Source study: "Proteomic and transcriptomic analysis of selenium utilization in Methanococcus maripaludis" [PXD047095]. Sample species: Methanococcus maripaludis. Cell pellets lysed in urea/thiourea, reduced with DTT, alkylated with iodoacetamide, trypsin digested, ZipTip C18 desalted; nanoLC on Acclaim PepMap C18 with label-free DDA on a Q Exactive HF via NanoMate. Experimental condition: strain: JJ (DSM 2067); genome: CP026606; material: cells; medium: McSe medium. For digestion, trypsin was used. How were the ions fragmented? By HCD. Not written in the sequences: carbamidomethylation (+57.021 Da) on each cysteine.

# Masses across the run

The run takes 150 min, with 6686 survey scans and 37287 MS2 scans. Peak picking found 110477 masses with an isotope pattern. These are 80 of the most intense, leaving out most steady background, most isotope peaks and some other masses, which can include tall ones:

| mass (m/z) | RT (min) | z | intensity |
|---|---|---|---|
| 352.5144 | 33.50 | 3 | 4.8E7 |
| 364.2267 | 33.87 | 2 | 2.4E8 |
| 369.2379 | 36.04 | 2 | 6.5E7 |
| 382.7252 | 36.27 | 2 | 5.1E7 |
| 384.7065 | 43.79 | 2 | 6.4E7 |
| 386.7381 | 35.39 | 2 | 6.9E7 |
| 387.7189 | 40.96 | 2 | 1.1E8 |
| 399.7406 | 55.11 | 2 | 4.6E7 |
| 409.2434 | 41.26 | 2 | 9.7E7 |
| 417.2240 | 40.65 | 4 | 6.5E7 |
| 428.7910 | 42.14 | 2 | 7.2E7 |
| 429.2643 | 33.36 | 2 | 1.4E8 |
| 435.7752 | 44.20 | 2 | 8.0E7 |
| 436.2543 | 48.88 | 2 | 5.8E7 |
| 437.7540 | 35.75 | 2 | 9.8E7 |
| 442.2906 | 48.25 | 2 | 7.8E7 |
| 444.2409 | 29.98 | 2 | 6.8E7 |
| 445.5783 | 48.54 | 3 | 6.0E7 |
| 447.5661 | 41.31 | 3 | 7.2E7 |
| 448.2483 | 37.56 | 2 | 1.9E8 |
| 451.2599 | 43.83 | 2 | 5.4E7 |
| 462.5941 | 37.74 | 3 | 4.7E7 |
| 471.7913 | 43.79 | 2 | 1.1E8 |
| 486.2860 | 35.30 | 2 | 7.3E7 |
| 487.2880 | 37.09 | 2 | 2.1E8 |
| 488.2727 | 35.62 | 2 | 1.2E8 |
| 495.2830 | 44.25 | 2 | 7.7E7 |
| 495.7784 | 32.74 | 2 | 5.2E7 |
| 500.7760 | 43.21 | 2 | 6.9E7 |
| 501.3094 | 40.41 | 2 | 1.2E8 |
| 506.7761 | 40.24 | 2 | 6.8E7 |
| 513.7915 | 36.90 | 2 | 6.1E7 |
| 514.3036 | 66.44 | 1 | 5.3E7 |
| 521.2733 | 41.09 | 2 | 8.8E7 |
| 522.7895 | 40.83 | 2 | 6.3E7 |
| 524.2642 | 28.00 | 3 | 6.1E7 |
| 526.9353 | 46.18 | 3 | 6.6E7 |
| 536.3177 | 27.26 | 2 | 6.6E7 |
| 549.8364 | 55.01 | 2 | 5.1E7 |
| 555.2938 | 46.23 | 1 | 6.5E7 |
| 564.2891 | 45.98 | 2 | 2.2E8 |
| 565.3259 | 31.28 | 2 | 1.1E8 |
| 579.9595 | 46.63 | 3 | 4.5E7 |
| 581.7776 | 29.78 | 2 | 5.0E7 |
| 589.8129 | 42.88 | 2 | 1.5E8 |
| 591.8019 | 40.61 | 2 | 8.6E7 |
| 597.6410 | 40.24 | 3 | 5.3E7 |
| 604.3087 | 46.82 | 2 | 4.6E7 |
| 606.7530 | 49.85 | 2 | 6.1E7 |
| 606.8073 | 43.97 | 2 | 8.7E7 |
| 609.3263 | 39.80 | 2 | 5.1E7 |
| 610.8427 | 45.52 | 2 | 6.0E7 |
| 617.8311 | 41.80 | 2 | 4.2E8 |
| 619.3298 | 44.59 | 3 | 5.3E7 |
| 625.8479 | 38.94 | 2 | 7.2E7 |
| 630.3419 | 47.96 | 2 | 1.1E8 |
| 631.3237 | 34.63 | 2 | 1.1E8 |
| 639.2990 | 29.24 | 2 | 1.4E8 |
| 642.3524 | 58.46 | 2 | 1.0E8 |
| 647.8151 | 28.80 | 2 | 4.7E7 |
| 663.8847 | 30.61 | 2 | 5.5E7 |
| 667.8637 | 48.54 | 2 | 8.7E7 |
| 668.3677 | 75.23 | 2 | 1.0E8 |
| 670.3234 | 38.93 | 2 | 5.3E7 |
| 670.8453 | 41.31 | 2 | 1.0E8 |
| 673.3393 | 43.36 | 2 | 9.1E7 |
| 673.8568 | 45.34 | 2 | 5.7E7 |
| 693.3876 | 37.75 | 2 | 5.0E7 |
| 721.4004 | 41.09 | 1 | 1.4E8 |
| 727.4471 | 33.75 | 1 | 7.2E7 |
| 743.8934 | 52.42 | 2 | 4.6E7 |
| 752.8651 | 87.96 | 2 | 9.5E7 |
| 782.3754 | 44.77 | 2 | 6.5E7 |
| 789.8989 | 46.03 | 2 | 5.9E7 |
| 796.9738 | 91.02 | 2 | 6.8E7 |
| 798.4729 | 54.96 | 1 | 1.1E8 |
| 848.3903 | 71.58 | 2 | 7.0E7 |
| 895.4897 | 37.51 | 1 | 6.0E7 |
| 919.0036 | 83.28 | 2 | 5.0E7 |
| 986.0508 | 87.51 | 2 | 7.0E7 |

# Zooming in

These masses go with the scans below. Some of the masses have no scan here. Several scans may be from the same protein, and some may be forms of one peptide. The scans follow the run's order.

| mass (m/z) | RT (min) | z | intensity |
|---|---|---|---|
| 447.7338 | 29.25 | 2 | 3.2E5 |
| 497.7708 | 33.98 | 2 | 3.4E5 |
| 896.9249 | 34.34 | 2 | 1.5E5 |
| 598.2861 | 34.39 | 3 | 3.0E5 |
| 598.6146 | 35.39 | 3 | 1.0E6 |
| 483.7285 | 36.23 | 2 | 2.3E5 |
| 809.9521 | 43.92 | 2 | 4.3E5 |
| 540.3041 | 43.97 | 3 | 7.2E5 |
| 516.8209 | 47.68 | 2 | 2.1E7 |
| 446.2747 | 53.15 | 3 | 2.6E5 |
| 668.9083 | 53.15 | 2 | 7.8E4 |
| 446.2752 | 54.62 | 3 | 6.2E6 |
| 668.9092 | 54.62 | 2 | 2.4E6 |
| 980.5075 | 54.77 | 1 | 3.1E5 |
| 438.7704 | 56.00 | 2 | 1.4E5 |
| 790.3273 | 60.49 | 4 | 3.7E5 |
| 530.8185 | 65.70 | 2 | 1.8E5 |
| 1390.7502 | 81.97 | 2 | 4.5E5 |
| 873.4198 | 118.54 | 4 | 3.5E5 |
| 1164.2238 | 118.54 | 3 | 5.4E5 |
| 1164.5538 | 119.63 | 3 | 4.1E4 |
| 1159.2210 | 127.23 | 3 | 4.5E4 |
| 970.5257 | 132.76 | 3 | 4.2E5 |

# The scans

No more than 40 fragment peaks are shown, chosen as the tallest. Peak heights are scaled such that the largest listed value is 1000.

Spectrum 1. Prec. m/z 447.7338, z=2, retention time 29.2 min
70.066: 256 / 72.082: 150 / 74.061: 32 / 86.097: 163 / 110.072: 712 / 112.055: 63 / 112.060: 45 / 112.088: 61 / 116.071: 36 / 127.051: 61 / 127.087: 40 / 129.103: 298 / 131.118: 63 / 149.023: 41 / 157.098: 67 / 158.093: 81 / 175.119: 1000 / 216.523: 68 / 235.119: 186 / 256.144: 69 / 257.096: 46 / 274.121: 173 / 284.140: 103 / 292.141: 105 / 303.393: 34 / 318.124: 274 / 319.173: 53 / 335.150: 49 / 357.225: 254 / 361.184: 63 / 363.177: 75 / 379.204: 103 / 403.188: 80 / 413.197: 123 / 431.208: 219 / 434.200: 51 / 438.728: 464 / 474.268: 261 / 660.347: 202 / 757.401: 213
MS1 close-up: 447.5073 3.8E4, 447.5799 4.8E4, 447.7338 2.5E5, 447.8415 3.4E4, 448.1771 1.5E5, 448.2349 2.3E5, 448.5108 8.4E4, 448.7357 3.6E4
Marked peaks: y1+ = 175.119 | H immonium = 110.072 | prec-H2O++ = 438.728 | y4+ = 474.268 | P immonium = 70.066 | y6+ = 757.401 | y5+ = 660.347 | b2+ = 235.119 | L/I immonium = 86.097 | PW internal = 284.140 | y6++ = 379.204 | y1-NH3+ = 158.093 | b3-H2O+ = 403.188 | PW-CO internal = 256.144 | y3+ = 361.184 | R-NH3 immonium = 112.088
Ranked matches:
#1 HPWIGER (very strong)
Protein: Small ribosomal subunit protein uS4 (rps4, Q6LXN0)

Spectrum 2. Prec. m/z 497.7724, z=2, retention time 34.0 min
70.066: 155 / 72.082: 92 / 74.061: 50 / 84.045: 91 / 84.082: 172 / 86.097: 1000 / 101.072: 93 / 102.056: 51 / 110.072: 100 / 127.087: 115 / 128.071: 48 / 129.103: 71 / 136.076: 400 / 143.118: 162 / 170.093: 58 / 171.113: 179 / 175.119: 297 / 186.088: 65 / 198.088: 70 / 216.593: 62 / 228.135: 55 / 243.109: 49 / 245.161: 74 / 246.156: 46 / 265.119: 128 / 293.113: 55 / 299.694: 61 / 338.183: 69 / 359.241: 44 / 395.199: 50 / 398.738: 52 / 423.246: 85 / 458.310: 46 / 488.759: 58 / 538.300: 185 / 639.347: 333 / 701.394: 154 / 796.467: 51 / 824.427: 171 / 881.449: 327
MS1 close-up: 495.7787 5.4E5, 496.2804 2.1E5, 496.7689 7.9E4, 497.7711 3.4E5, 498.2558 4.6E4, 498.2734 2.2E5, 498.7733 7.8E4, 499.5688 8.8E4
Marked peaks: L/I immonium = 86.097 | Y immonium = 136.076 | y5+ = 639.347 | y8+ = 881.449 | y1+ = 175.119 | y4+ = 538.300 | b2+ = 171.113 | y7+ = 824.427 | a2+ = 143.118 | Q immonium = 101.072 | Q-NH3 immonium = 84.045 | y2+ = 338.183 | GQ internal = 186.088 | b3+ = 228.135 | T immonium = 74.061 | GGQ internal = 243.109
Ranked matches:
#1 LGGQTSLYR (very strong)
Protein: Acetyl-CoA decarbonylase/synthase complex subunit delta (cdhD, A0A8T4CPL7)

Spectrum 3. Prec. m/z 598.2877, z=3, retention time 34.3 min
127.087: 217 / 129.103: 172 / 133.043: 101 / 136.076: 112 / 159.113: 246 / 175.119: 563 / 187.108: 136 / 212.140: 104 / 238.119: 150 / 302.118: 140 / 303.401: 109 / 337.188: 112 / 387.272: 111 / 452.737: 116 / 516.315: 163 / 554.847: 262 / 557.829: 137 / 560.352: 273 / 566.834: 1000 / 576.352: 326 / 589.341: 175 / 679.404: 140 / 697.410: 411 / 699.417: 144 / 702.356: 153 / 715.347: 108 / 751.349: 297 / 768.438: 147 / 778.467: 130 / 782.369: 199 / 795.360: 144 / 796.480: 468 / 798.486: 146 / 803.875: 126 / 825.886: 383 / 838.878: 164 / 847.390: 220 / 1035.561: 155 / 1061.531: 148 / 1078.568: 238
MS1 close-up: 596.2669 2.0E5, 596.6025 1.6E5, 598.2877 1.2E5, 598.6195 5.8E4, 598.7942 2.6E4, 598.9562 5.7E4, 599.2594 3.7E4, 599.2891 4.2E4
Marked peaks: y1+ = 175.119 | a2+ = 159.113 | y9+ = 1078.568 | y15++ = 847.390 | y15-NH3++ = 838.878 | y4+ = 516.315 | y9-NH3+ = 1061.531 | y14-NH3++ = 795.360 | b2+ = 187.108 | y14++ = 803.875 | Y immonium = 136.076 | y3+ = 387.272 | y13-NH3++ = 715.347 | C(cam) immonium = 133.043
Ranked matches:
#1 VSCSSGHGYNGK[+43.0058]EVIR (very weak)
#2 [+43.0058]-VSCSSGHGYNGKEVIR (very weak)
Same sequence; the site is what is uncertain.
Protein: Biotin synthase (HNP85_001561, A0A8T4CT25), if the peptide is right

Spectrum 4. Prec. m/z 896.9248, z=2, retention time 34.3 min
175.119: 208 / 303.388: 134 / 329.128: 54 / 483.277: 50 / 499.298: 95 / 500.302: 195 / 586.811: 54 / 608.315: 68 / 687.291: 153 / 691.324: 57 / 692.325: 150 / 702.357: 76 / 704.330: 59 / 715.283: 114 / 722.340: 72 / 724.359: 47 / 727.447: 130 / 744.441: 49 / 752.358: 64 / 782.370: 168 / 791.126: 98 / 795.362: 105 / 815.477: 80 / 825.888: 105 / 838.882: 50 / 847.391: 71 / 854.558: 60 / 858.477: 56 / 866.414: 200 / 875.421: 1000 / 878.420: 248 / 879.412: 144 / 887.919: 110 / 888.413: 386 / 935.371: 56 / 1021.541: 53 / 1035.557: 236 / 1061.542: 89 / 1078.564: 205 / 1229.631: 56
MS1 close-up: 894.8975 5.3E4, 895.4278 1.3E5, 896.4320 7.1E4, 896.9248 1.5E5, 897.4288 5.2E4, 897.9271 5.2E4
Marked peaks: prec-NH3++ = 888.413 | y1+ = 175.119 | y9+ = 1078.564 | a7+ = 687.291 | b7+ = 715.283 | prec-H2O++ = 887.919 | y14-NH3++ = 795.362 | y9-NH3+ = 1061.542 | y15++ = 847.391 | y10++ = 608.315 | y7+ = 858.477 | b9+ = 935.371 | b3-H2O+ = 329.128 | y8+ = 1021.541 | y15-NH3++ = 838.882 | y6+ = 744.441
Ranked matches:
#1 VSCSSGHGYNGK[+43.0058]EVIR (very weak)
Protein: Biotin synthase (HNP85_001561, A0A8T4CT25), if the peptide is right

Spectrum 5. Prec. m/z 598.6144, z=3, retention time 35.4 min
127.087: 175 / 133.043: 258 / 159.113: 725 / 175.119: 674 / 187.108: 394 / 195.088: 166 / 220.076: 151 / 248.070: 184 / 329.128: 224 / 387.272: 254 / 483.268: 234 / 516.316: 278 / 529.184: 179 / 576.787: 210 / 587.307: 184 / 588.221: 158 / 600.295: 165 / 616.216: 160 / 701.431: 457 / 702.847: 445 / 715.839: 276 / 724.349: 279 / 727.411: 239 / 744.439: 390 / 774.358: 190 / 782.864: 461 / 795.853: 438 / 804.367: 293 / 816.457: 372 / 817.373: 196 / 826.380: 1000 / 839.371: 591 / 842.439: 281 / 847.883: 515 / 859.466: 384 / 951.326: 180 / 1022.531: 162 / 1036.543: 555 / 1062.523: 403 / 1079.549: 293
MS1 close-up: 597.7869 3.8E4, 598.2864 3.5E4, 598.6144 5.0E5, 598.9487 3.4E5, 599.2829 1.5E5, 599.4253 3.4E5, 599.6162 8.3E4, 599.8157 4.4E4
Marked peaks: none made
Ranked matches: not identified

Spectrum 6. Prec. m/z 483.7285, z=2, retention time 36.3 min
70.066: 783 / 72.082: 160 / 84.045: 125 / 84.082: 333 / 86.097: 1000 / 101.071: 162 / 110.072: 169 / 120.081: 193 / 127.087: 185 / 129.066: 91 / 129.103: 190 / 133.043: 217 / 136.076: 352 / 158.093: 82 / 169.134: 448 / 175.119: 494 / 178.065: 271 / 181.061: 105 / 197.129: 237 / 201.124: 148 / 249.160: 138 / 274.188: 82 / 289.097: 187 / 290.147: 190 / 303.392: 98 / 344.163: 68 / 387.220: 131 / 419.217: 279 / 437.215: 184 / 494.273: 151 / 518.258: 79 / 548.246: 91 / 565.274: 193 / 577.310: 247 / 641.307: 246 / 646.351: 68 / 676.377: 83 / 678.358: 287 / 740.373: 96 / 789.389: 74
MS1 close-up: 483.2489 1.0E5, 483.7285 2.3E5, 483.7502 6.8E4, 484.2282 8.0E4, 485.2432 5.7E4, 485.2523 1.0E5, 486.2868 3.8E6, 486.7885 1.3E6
Marked peaks: L/I immonium = 86.097 | y1+ = 175.119 | y5+ = 678.358 | a1+ = 133.043 | F immonium = 120.081 | y4+ = 565.274 | y2+ = 290.147 | b2+ = 289.097 | y3+ = 437.215 | Q immonium = 101.071 | Q-NH3 immonium = 84.045 | y4-NH3+ = 548.246 | y1-NH3+ = 158.093 | y6-NH3+ = 789.389
Ranked matches:
#1 CQLQFDR (very strong)
Protein: H(2)/formate:CoB-CoM heterodisulfide,ferredoxin reductase subunit B2 (hdrB2, Q6LYD8)

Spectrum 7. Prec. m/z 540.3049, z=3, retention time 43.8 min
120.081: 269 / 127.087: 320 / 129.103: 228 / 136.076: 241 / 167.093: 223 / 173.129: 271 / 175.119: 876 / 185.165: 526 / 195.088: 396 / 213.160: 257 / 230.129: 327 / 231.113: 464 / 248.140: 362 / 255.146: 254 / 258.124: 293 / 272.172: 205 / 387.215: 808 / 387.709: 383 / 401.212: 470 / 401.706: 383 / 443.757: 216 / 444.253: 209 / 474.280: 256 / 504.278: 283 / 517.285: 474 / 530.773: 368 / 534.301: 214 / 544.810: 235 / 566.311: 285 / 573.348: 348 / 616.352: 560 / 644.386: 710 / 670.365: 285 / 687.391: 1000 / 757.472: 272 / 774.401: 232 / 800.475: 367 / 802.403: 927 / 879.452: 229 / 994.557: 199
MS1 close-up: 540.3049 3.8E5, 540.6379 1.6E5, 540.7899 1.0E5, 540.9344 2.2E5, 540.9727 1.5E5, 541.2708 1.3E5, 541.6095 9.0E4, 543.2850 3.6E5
Marked peaks: y6+ = 687.391 | b7-NH3+ = 802.403 | y1+ = 175.119 | y5+ = 616.352 | IV-CO internal = 185.165 | y4+ = 517.285 | b7-H2O++ = 401.212 | HG internal = 195.088 | b7-NH3++ = 401.706 | y7+ = 800.475 | a2+ = 248.140 | b2-H2O+ = 258.124 | y6-NH3+ = 670.365 | y10++ = 566.311 | F immonium = 120.081 | IV internal = 213.160 | HG-CO internal = 167.093 | prec-H2O+++ = 534.301 | y9+ = 994.557
Ranked matches:
#1 QFIVHGHIAVNGK[+43.0058]R (strong)
Protein: Small ribosomal subunit protein uS4 (rps4, Q6LXN0)

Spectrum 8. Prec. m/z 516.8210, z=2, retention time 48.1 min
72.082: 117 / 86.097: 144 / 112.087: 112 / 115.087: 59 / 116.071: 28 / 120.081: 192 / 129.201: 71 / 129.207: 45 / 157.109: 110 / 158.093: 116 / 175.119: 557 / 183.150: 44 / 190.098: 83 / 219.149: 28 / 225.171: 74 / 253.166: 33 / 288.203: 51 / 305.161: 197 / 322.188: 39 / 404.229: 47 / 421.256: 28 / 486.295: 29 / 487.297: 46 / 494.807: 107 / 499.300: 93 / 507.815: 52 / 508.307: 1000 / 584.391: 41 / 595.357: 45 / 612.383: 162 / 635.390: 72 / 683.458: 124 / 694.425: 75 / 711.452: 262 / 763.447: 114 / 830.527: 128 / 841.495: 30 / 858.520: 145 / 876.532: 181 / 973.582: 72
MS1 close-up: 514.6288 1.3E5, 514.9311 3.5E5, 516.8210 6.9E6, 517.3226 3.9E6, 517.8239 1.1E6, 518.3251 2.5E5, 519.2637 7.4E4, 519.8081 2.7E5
Marked peaks: prec-NH3++ = 508.307 | y1+ = 175.119 | b6+ = 711.452 | y2-NH3+ = 305.161 | F immonium = 120.081 | y7+ = 876.532 | b5+ = 612.383 | b7+ = 858.520 | L/I immonium = 86.097 | a7+ = 830.527 | a6+ = 683.458 | V immonium = 72.082 | y1-NH3+ = 158.093 | y6+ = 763.447 | R-NH3 immonium = 112.087 | y1-H2O+ = 157.109 | b4+ = 499.300 | b6-NH3+ = 694.425 | y5+ = 635.390 | prec-H2O++ = 507.815 | y3-NH3+ = 404.229 | b5-NH3+ = 595.357 | a5+ = 584.391 | y2+ = 322.188 | b2-NH3+ = 253.166 | b7-NH3+ = 841.495 | y3+ = 421.256
Ranked matches:
#1 RLQTIVFR (very strong)
Protein: Small ribosomal subunit protein uS4 (rps4, Q6LXN0)

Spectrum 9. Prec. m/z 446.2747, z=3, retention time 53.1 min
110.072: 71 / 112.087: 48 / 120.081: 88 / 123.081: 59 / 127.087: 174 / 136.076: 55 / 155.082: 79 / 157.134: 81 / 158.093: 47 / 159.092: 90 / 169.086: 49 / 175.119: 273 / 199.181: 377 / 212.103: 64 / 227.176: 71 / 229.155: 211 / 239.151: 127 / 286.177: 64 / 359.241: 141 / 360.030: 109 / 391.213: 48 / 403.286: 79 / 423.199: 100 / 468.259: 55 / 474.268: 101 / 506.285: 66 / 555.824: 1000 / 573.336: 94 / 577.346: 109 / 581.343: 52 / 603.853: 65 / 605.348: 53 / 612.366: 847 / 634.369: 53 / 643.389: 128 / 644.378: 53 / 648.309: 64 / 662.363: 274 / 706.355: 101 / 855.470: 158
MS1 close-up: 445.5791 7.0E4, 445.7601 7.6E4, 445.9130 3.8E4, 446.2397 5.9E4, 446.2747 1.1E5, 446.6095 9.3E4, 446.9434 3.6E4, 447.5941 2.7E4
Marked peaks: y10++ = 555.824 | y11++ = 612.366 | a2+ = 199.181 | y1+ = 175.119 | y8+ = 855.470 | y3+ = 359.241 | y6+ = 643.389 | b11-NH3++ = 573.336 | b2+ = 227.176 | y9++ = 506.285 | y11-NH3++ = 603.853 | VRPD internal = 468.259 | R-NH3 immonium = 112.087 | y1-NH3+ = 158.093
Ranked matches:
#1 ILVRPDGNLAIR (very strong)
Protein: Anhydromevalonate phosphate decarboxylase (HNP85_000998, A0A8T4CRF5)

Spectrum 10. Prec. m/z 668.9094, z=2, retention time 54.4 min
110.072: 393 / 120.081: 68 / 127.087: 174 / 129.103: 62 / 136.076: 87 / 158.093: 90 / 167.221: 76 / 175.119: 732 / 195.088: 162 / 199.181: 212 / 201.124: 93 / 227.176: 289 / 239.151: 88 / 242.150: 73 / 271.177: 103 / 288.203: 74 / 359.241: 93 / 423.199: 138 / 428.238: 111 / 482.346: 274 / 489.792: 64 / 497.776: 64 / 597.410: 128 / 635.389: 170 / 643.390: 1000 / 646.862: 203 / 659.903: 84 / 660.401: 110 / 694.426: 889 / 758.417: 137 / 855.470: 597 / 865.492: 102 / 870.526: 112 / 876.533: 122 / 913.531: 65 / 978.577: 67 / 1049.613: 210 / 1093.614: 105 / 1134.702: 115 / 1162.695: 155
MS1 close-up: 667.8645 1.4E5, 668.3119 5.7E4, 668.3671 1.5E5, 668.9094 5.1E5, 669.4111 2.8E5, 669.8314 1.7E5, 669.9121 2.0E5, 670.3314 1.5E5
Same neutral mass as scan 9, at another charge. Recurring here: scan 9's b2+, y1+, y3+, y6+ and y8+.
Marked peaks: y6+ = 643.390 | b6+ = 694.426 | y1+ = 175.119 | y8+ = 855.470 | b2+ = 227.176 | b4+ = 482.346 | a2+ = 199.181 | b10+ = 1049.613 | b11+ = 1162.695 | y7+ = 758.417 | a11+ = 1134.702 | y8++ = 428.238 | prec-NH3++ = 660.401 | y10-NH3+ = 1093.614 | y2-NH3+ = 271.177 | b8+ = 865.492 | y3+ = 359.241 | y1-NH3+ = 158.093 | prec-H2O++ = 659.903 | y2+ = 288.203 | b9+ = 978.577 | y9-NH3++ = 497.776 | b9++ = 489.792
Ranked matches:
#1 ILVRPDGNLAIR (very strong)
Protein: Anhydromevalonate phosphate decarboxylase (HNP85_000998, A0A8T4CRF5)

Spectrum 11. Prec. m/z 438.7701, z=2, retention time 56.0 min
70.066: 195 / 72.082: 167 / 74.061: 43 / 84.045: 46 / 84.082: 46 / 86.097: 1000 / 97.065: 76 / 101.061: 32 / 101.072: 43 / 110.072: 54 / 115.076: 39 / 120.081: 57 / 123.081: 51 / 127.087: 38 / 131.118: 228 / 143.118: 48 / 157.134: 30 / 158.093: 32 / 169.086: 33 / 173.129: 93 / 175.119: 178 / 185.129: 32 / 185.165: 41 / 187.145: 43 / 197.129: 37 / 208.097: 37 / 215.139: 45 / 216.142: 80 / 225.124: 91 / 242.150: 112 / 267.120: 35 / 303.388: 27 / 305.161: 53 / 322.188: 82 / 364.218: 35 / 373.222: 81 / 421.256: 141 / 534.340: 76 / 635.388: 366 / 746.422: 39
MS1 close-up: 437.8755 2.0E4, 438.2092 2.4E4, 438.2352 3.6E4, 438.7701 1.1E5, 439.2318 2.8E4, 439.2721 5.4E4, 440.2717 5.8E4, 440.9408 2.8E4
Compared with scan 8, this peptide measures about 156.10 Da lighter. Shared peaks include scan 8's y1+, y2+, y3+ and y5+.
Marked peaks: L/I immonium = 86.097 | y5+ = 635.388 | y1+ = 175.119 | V immonium = 72.082 | y3+ = 421.256 | b2+ = 242.150 | b2-NH3+ = 225.124 | y2+ = 322.188 | y6-H2O++ = 373.222 | y4+ = 534.340 | F immonium = 120.081 | y2-NH3+ = 305.161 | Q-NH3 immonium = 84.045 | TI internal = 215.139 | Q immonium = 101.072 | TI-CO internal = 187.145 | T immonium = 74.061 | y6-NH3+ = 746.422 | TI-H2O internal = 197.129 | y1-NH3+ = 158.093
Ranked matches:
#1 LQTIVFR (very strong)
Protein: Small ribosomal subunit protein uS4 (rps4, Q6LXN0)

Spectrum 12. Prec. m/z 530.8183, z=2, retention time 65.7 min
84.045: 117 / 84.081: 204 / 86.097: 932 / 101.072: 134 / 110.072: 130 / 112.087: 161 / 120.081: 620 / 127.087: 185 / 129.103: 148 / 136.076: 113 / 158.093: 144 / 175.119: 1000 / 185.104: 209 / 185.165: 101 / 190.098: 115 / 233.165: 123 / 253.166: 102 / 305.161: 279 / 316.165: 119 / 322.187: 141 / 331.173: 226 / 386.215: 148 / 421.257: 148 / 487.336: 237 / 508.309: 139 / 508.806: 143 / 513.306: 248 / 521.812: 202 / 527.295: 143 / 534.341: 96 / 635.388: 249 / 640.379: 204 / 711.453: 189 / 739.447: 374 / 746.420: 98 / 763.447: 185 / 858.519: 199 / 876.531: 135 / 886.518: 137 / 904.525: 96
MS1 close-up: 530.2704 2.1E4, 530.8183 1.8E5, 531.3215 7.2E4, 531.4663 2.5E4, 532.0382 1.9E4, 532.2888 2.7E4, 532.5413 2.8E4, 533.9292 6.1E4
Compared with scan 8, this peptide measures about 27.99 Da heavier. Shared peaks include scan 8's y1+, y2+, y3+, y5+, y6+ and y7+. Shifted by that mass: that scan's b4+ to 527.295, b5+ to 640.379, b6+ to 739.447, b7+ to 886.518.
Marked peaks: y1+ = 175.119 | L/I immonium = 86.097 | F immonium = 120.081 | b6+ = 739.447 | y2-NH3+ = 305.161 | y5+ = 635.388 | b1+ = 185.104 | b5+ = 640.379 | prec-H2O++ = 521.812 | y7-H2O+ = 858.519 | a6+ = 711.453 | y6+ = 763.447 | R-NH3 immonium = 112.087 | y3+ = 421.257 | y1-NH3+ = 158.093 | b4+ = 527.295 | y2+ = 322.187 | b7+ = 886.518 | y7+ = 876.531 | Q immonium = 101.072 | Q-NH3 immonium = 84.045 | y6-NH3+ = 746.420 | y4+ = 534.341
Ranked matches:
#1 [+27.9949]-RLQTIVFR (strong)
Protein: Small ribosomal subunit protein uS4 (rps4, Q6LXN0)

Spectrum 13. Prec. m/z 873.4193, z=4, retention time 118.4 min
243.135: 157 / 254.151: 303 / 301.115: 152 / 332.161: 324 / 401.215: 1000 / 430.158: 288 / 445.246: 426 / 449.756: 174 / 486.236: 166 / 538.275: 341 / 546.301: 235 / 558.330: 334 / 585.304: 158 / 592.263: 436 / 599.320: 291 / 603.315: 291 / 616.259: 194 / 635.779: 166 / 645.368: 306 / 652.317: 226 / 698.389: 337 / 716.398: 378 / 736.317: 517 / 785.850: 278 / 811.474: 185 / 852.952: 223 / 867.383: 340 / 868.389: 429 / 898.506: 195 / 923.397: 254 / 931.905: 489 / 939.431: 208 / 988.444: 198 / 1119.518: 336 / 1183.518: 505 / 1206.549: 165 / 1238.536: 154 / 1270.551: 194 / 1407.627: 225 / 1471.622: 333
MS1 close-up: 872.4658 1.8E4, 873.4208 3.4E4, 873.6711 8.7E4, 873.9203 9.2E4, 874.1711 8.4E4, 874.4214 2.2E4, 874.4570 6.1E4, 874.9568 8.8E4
Marked peaks: y3+ = 401.215 | y13++ = 736.317 | y10+ = 1183.518 | y16++ = 931.905 | y10++ = 592.263 | y7+ = 868.389 | PAYL internal = 445.246 | b7+ = 716.398 | y4+ = 538.275 | y15++ = 867.383 | b7-H2O+ = 698.389 | y10-CH4SO+ = 1119.518 | PAYLI internal = 558.330 | y13+ = 1471.622 | PAY internal = 332.161 | b3-H2O+ = 254.151 | b6+ = 603.315 | AEND internal = 430.158 | y14++ = 785.850 | y16-NH3++ = 923.397 | y5+ = 652.317 | y13-CH4SO+ = 1407.627 | y8+ = 939.431 | y17++ = 988.444 | b9-H2O+ = 898.506 | y11+ = 1270.551 | b8-H2O+ = 811.474 | y11++ = 635.779 | y11-CH4SO+ = 1206.549 | b6-H2O+ = 585.304 | IE internal = 243.135 | y22++ = 1238.536 | NDA internal = 301.115
Ranked matches:
#1 VTAPAYLISVAENDAIEYVSNSPM[+15.9949]ASENHPER (strong)
Protein: Small ribosomal subunit protein uS4 (rps4, Q6LXN0)

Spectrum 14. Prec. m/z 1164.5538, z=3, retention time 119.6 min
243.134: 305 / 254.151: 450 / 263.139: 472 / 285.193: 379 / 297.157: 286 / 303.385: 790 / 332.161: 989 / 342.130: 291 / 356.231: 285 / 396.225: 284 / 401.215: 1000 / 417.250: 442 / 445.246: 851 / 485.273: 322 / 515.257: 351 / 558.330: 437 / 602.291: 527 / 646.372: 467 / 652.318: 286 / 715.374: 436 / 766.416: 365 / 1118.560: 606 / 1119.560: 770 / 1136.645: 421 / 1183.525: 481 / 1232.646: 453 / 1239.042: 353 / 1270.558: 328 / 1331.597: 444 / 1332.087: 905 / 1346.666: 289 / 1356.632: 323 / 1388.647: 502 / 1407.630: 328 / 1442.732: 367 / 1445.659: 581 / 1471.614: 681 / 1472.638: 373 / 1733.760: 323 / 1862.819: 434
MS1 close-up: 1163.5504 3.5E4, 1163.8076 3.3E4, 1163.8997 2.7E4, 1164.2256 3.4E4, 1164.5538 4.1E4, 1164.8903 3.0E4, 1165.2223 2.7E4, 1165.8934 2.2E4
Against scan 13, the neutral mass is about 0.99 Da heavier. Shared peaks include that scan's y3+, y5+, y10+, y11+ and y13+. Shifted by that mass, divided by the ion's charge: scan 13's y22++ to 1239.042.
Marked peaks: y3+ = 401.215 | PAY internal = 332.161 | y24++ = 1332.087 | PAYL internal = 445.246 | y13+ = 1471.614 | y25++ = 1388.647 | y10+ = 1183.525 | b3-H2O+ = 254.151 | PAYLI internal = 558.330 | y16+ = 1862.819 | y22++ = 1239.042 | y13-CH4SO+ = 1407.630 | y11+ = 1270.558 | y25-CH4SO++ = 1356.632 | y15+ = 1733.760 | y5+ = 652.318
Ranked matches:
#1 VTAPAYLISVAEN[+0.9840]DAIEYVSNSPM[+15.9949]ASENHPER (moderate)
Protein: Small ribosomal subunit protein uS4 (rps4, Q6LXN0), if the peptide is right

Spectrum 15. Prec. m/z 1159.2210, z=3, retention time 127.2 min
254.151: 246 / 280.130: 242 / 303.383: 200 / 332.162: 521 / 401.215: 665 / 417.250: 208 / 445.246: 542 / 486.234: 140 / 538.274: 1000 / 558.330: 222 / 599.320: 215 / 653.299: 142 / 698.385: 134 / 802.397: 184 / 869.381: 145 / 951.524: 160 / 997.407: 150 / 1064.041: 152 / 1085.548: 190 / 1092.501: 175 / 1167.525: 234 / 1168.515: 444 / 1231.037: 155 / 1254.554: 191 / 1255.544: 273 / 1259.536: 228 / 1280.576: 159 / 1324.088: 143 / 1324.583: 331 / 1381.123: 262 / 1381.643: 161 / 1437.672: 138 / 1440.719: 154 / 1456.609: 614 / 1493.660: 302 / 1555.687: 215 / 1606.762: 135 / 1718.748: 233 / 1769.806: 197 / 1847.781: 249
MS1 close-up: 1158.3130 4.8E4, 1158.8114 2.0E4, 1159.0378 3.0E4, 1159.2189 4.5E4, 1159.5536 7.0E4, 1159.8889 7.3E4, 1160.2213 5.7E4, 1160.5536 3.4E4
Compared with scan 13, the neutral mass is about 15.01 Da lighter. The peaks in common include scan 13's y3+ and y4+. Moved by the same mass, divided by the ion's charge: scan 13's y10+ to 1168.515, y11+ to 1255.544, y13+ to 1456.609, y22++ to 1231.037.
Marked peaks: y4+ = 538.274 | y3+ = 401.215 | y13+ = 1456.609 | PAYL internal = 445.246 | PAY internal = 332.162 | y10+ = 1168.515 | y24++ isotope = 1324.583 | y11+ = 1255.544 | y16+ = 1847.781 | b3-H2O+ = 254.151 | y15+ = 1718.748 | PAYLI internal = 558.330 | y14+ = 1555.687 | y23++ = 1280.576 | y22++ = 1231.037 | y7+ = 869.381 | y24++ = 1324.088 | y5+ = 653.299 | b7-H2O+ = 698.385
Ranked matches:
#1 VTAPAYLISVAENDAIEYVSNSPMASEN[+0.9840]HPER (strong)
Protein: Small ribosomal subunit protein uS4 (rps4, Q6LXN0)

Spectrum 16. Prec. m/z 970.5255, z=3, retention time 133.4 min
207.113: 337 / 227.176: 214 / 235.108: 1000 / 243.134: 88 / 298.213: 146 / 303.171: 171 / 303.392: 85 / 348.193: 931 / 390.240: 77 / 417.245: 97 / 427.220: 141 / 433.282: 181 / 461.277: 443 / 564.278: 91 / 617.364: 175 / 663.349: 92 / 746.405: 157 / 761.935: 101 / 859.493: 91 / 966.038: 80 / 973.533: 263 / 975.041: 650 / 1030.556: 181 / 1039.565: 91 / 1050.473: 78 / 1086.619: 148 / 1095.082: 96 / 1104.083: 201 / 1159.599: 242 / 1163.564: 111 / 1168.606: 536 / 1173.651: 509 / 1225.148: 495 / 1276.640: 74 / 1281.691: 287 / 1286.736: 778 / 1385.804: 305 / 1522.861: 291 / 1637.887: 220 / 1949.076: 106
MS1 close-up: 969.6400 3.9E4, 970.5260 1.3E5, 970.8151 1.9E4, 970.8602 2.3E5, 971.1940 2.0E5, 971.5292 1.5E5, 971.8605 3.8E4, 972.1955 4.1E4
Marked peaks: b2+ = 235.108 | b3+ = 348.193 | y11+ = 1286.736 | y17++ = 975.041 | y20++ = 1168.606 | y10+ = 1173.651 | y21++ = 1225.148 | b4+ = 461.277 | a2+ = 207.113 | y12+ = 1385.804 | y13+ = 1522.861 | y22++ = 1281.691 | y8+ = 973.533 | b10+ = 1159.599 | y14+ = 1637.887 | IL internal = 227.176 | y19++ = 1104.083 | a4+ = 433.282 | y18-H2O++ = 1030.556 | y5+ = 617.364 | y6+ = 746.405 | y9+ = 1086.619 | AIL internal = 298.213 | PTLD internal = 427.220 | y17+ = 1949.076 | y13++ = 761.935 | y3+ = 417.245 | y19-H2O++ = 1095.082 | PTLDHV internal = 663.349 | PTLDH internal = 564.278 | y18++ = 1039.565 | y7+ = 859.493 | IE internal = 243.134 | y17-H2O++ = 966.038
Ranked matches:
#1 YAILIEEEPTLDHVLSLNIESILER (very strong)
Protein: Small ribosomal subunit protein uS4 (rps4, Q6LXN0)

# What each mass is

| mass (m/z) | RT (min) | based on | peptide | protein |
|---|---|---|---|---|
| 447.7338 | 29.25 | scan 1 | HPWIGER | rps4 |
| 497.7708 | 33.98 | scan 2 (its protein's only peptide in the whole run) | LGGQTSLYR | cdhD (rests on one peptide) |
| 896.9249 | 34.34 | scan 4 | VSCSSGHGYNGK[+43.0058]EVIR (only a guess) | Biotin synthase (A0A8T4CT25), if the peptide is right |
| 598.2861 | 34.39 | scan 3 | VSCSSGHGYNGK[+43.0058]EVIR (only a guess) | Biotin synthase (A0A8T4CT25), if the peptide is right |
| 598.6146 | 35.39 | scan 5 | unknown | - |
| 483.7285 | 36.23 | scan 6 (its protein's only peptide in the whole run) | CQLQFDR | hdrB2 (rests on one peptide) |
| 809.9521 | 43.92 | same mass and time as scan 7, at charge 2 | QFIVHGHIAVNGK[+43.0058]R | rps4 |
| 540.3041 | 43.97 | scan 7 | QFIVHGHIAVNGK[+43.0058]R | rps4 |
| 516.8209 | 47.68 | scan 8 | RLQTIVFR | rps4 |
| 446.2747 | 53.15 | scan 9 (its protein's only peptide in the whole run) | ILVRPDGNLAIR | Anhydromevalonate phosphate decarboxylase (A0A8T4CRF5) (rests on one peptide) |
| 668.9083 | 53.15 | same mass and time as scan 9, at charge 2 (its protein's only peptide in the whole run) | ILVRPDGNLAIR | Anhydromevalonate phosphate decarboxylase (A0A8T4CRF5) (rests on one peptide) |
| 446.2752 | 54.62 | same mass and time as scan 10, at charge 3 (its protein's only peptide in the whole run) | ILVRPDGNLAIR | Anhydromevalonate phosphate decarboxylase (A0A8T4CRF5) (rests on one peptide) |
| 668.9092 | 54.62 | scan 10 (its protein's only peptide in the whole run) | ILVRPDGNLAIR | Anhydromevalonate phosphate decarboxylase (A0A8T4CRF5) (rests on one peptide) |
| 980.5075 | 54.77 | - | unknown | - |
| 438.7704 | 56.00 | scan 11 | LQTIVFR | rps4 |
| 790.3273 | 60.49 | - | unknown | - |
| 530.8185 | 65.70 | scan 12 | [+27.9949]-RLQTIVFR | rps4 |
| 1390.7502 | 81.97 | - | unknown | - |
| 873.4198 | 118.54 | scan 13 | VTAPAYLISVAENDAIEYVSNSPM[+15.9949]ASENHPER | rps4 |
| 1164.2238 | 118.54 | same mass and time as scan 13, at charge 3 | VTAPAYLISVAENDAIEYVSNSPM[+15.9949]ASENHPER | rps4 |
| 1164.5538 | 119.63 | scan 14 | VTAPAYLISVAEN[+0.9840]DAIEYVSNSPM[+15.9949]ASENHPER (uncertain) | rps4, if the peptide is right |
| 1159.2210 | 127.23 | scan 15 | VTAPAYLISVAENDAIEYVSNSPMASEN[+0.9840]HPER | rps4 |
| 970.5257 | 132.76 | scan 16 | YAILIEEEPTLDHVLSLNIESILER | rps4 |

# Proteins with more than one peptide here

- Scans 1, 7, 8, 11, 12, 13, 15 and 16: 6 peptides of Small ribosomal subunit protein uS4 (rps4, Q6LXN0). These scans cover residues 16-22, 80-112 and 124-169 of its 178 residues. Scan 14 may belong here too.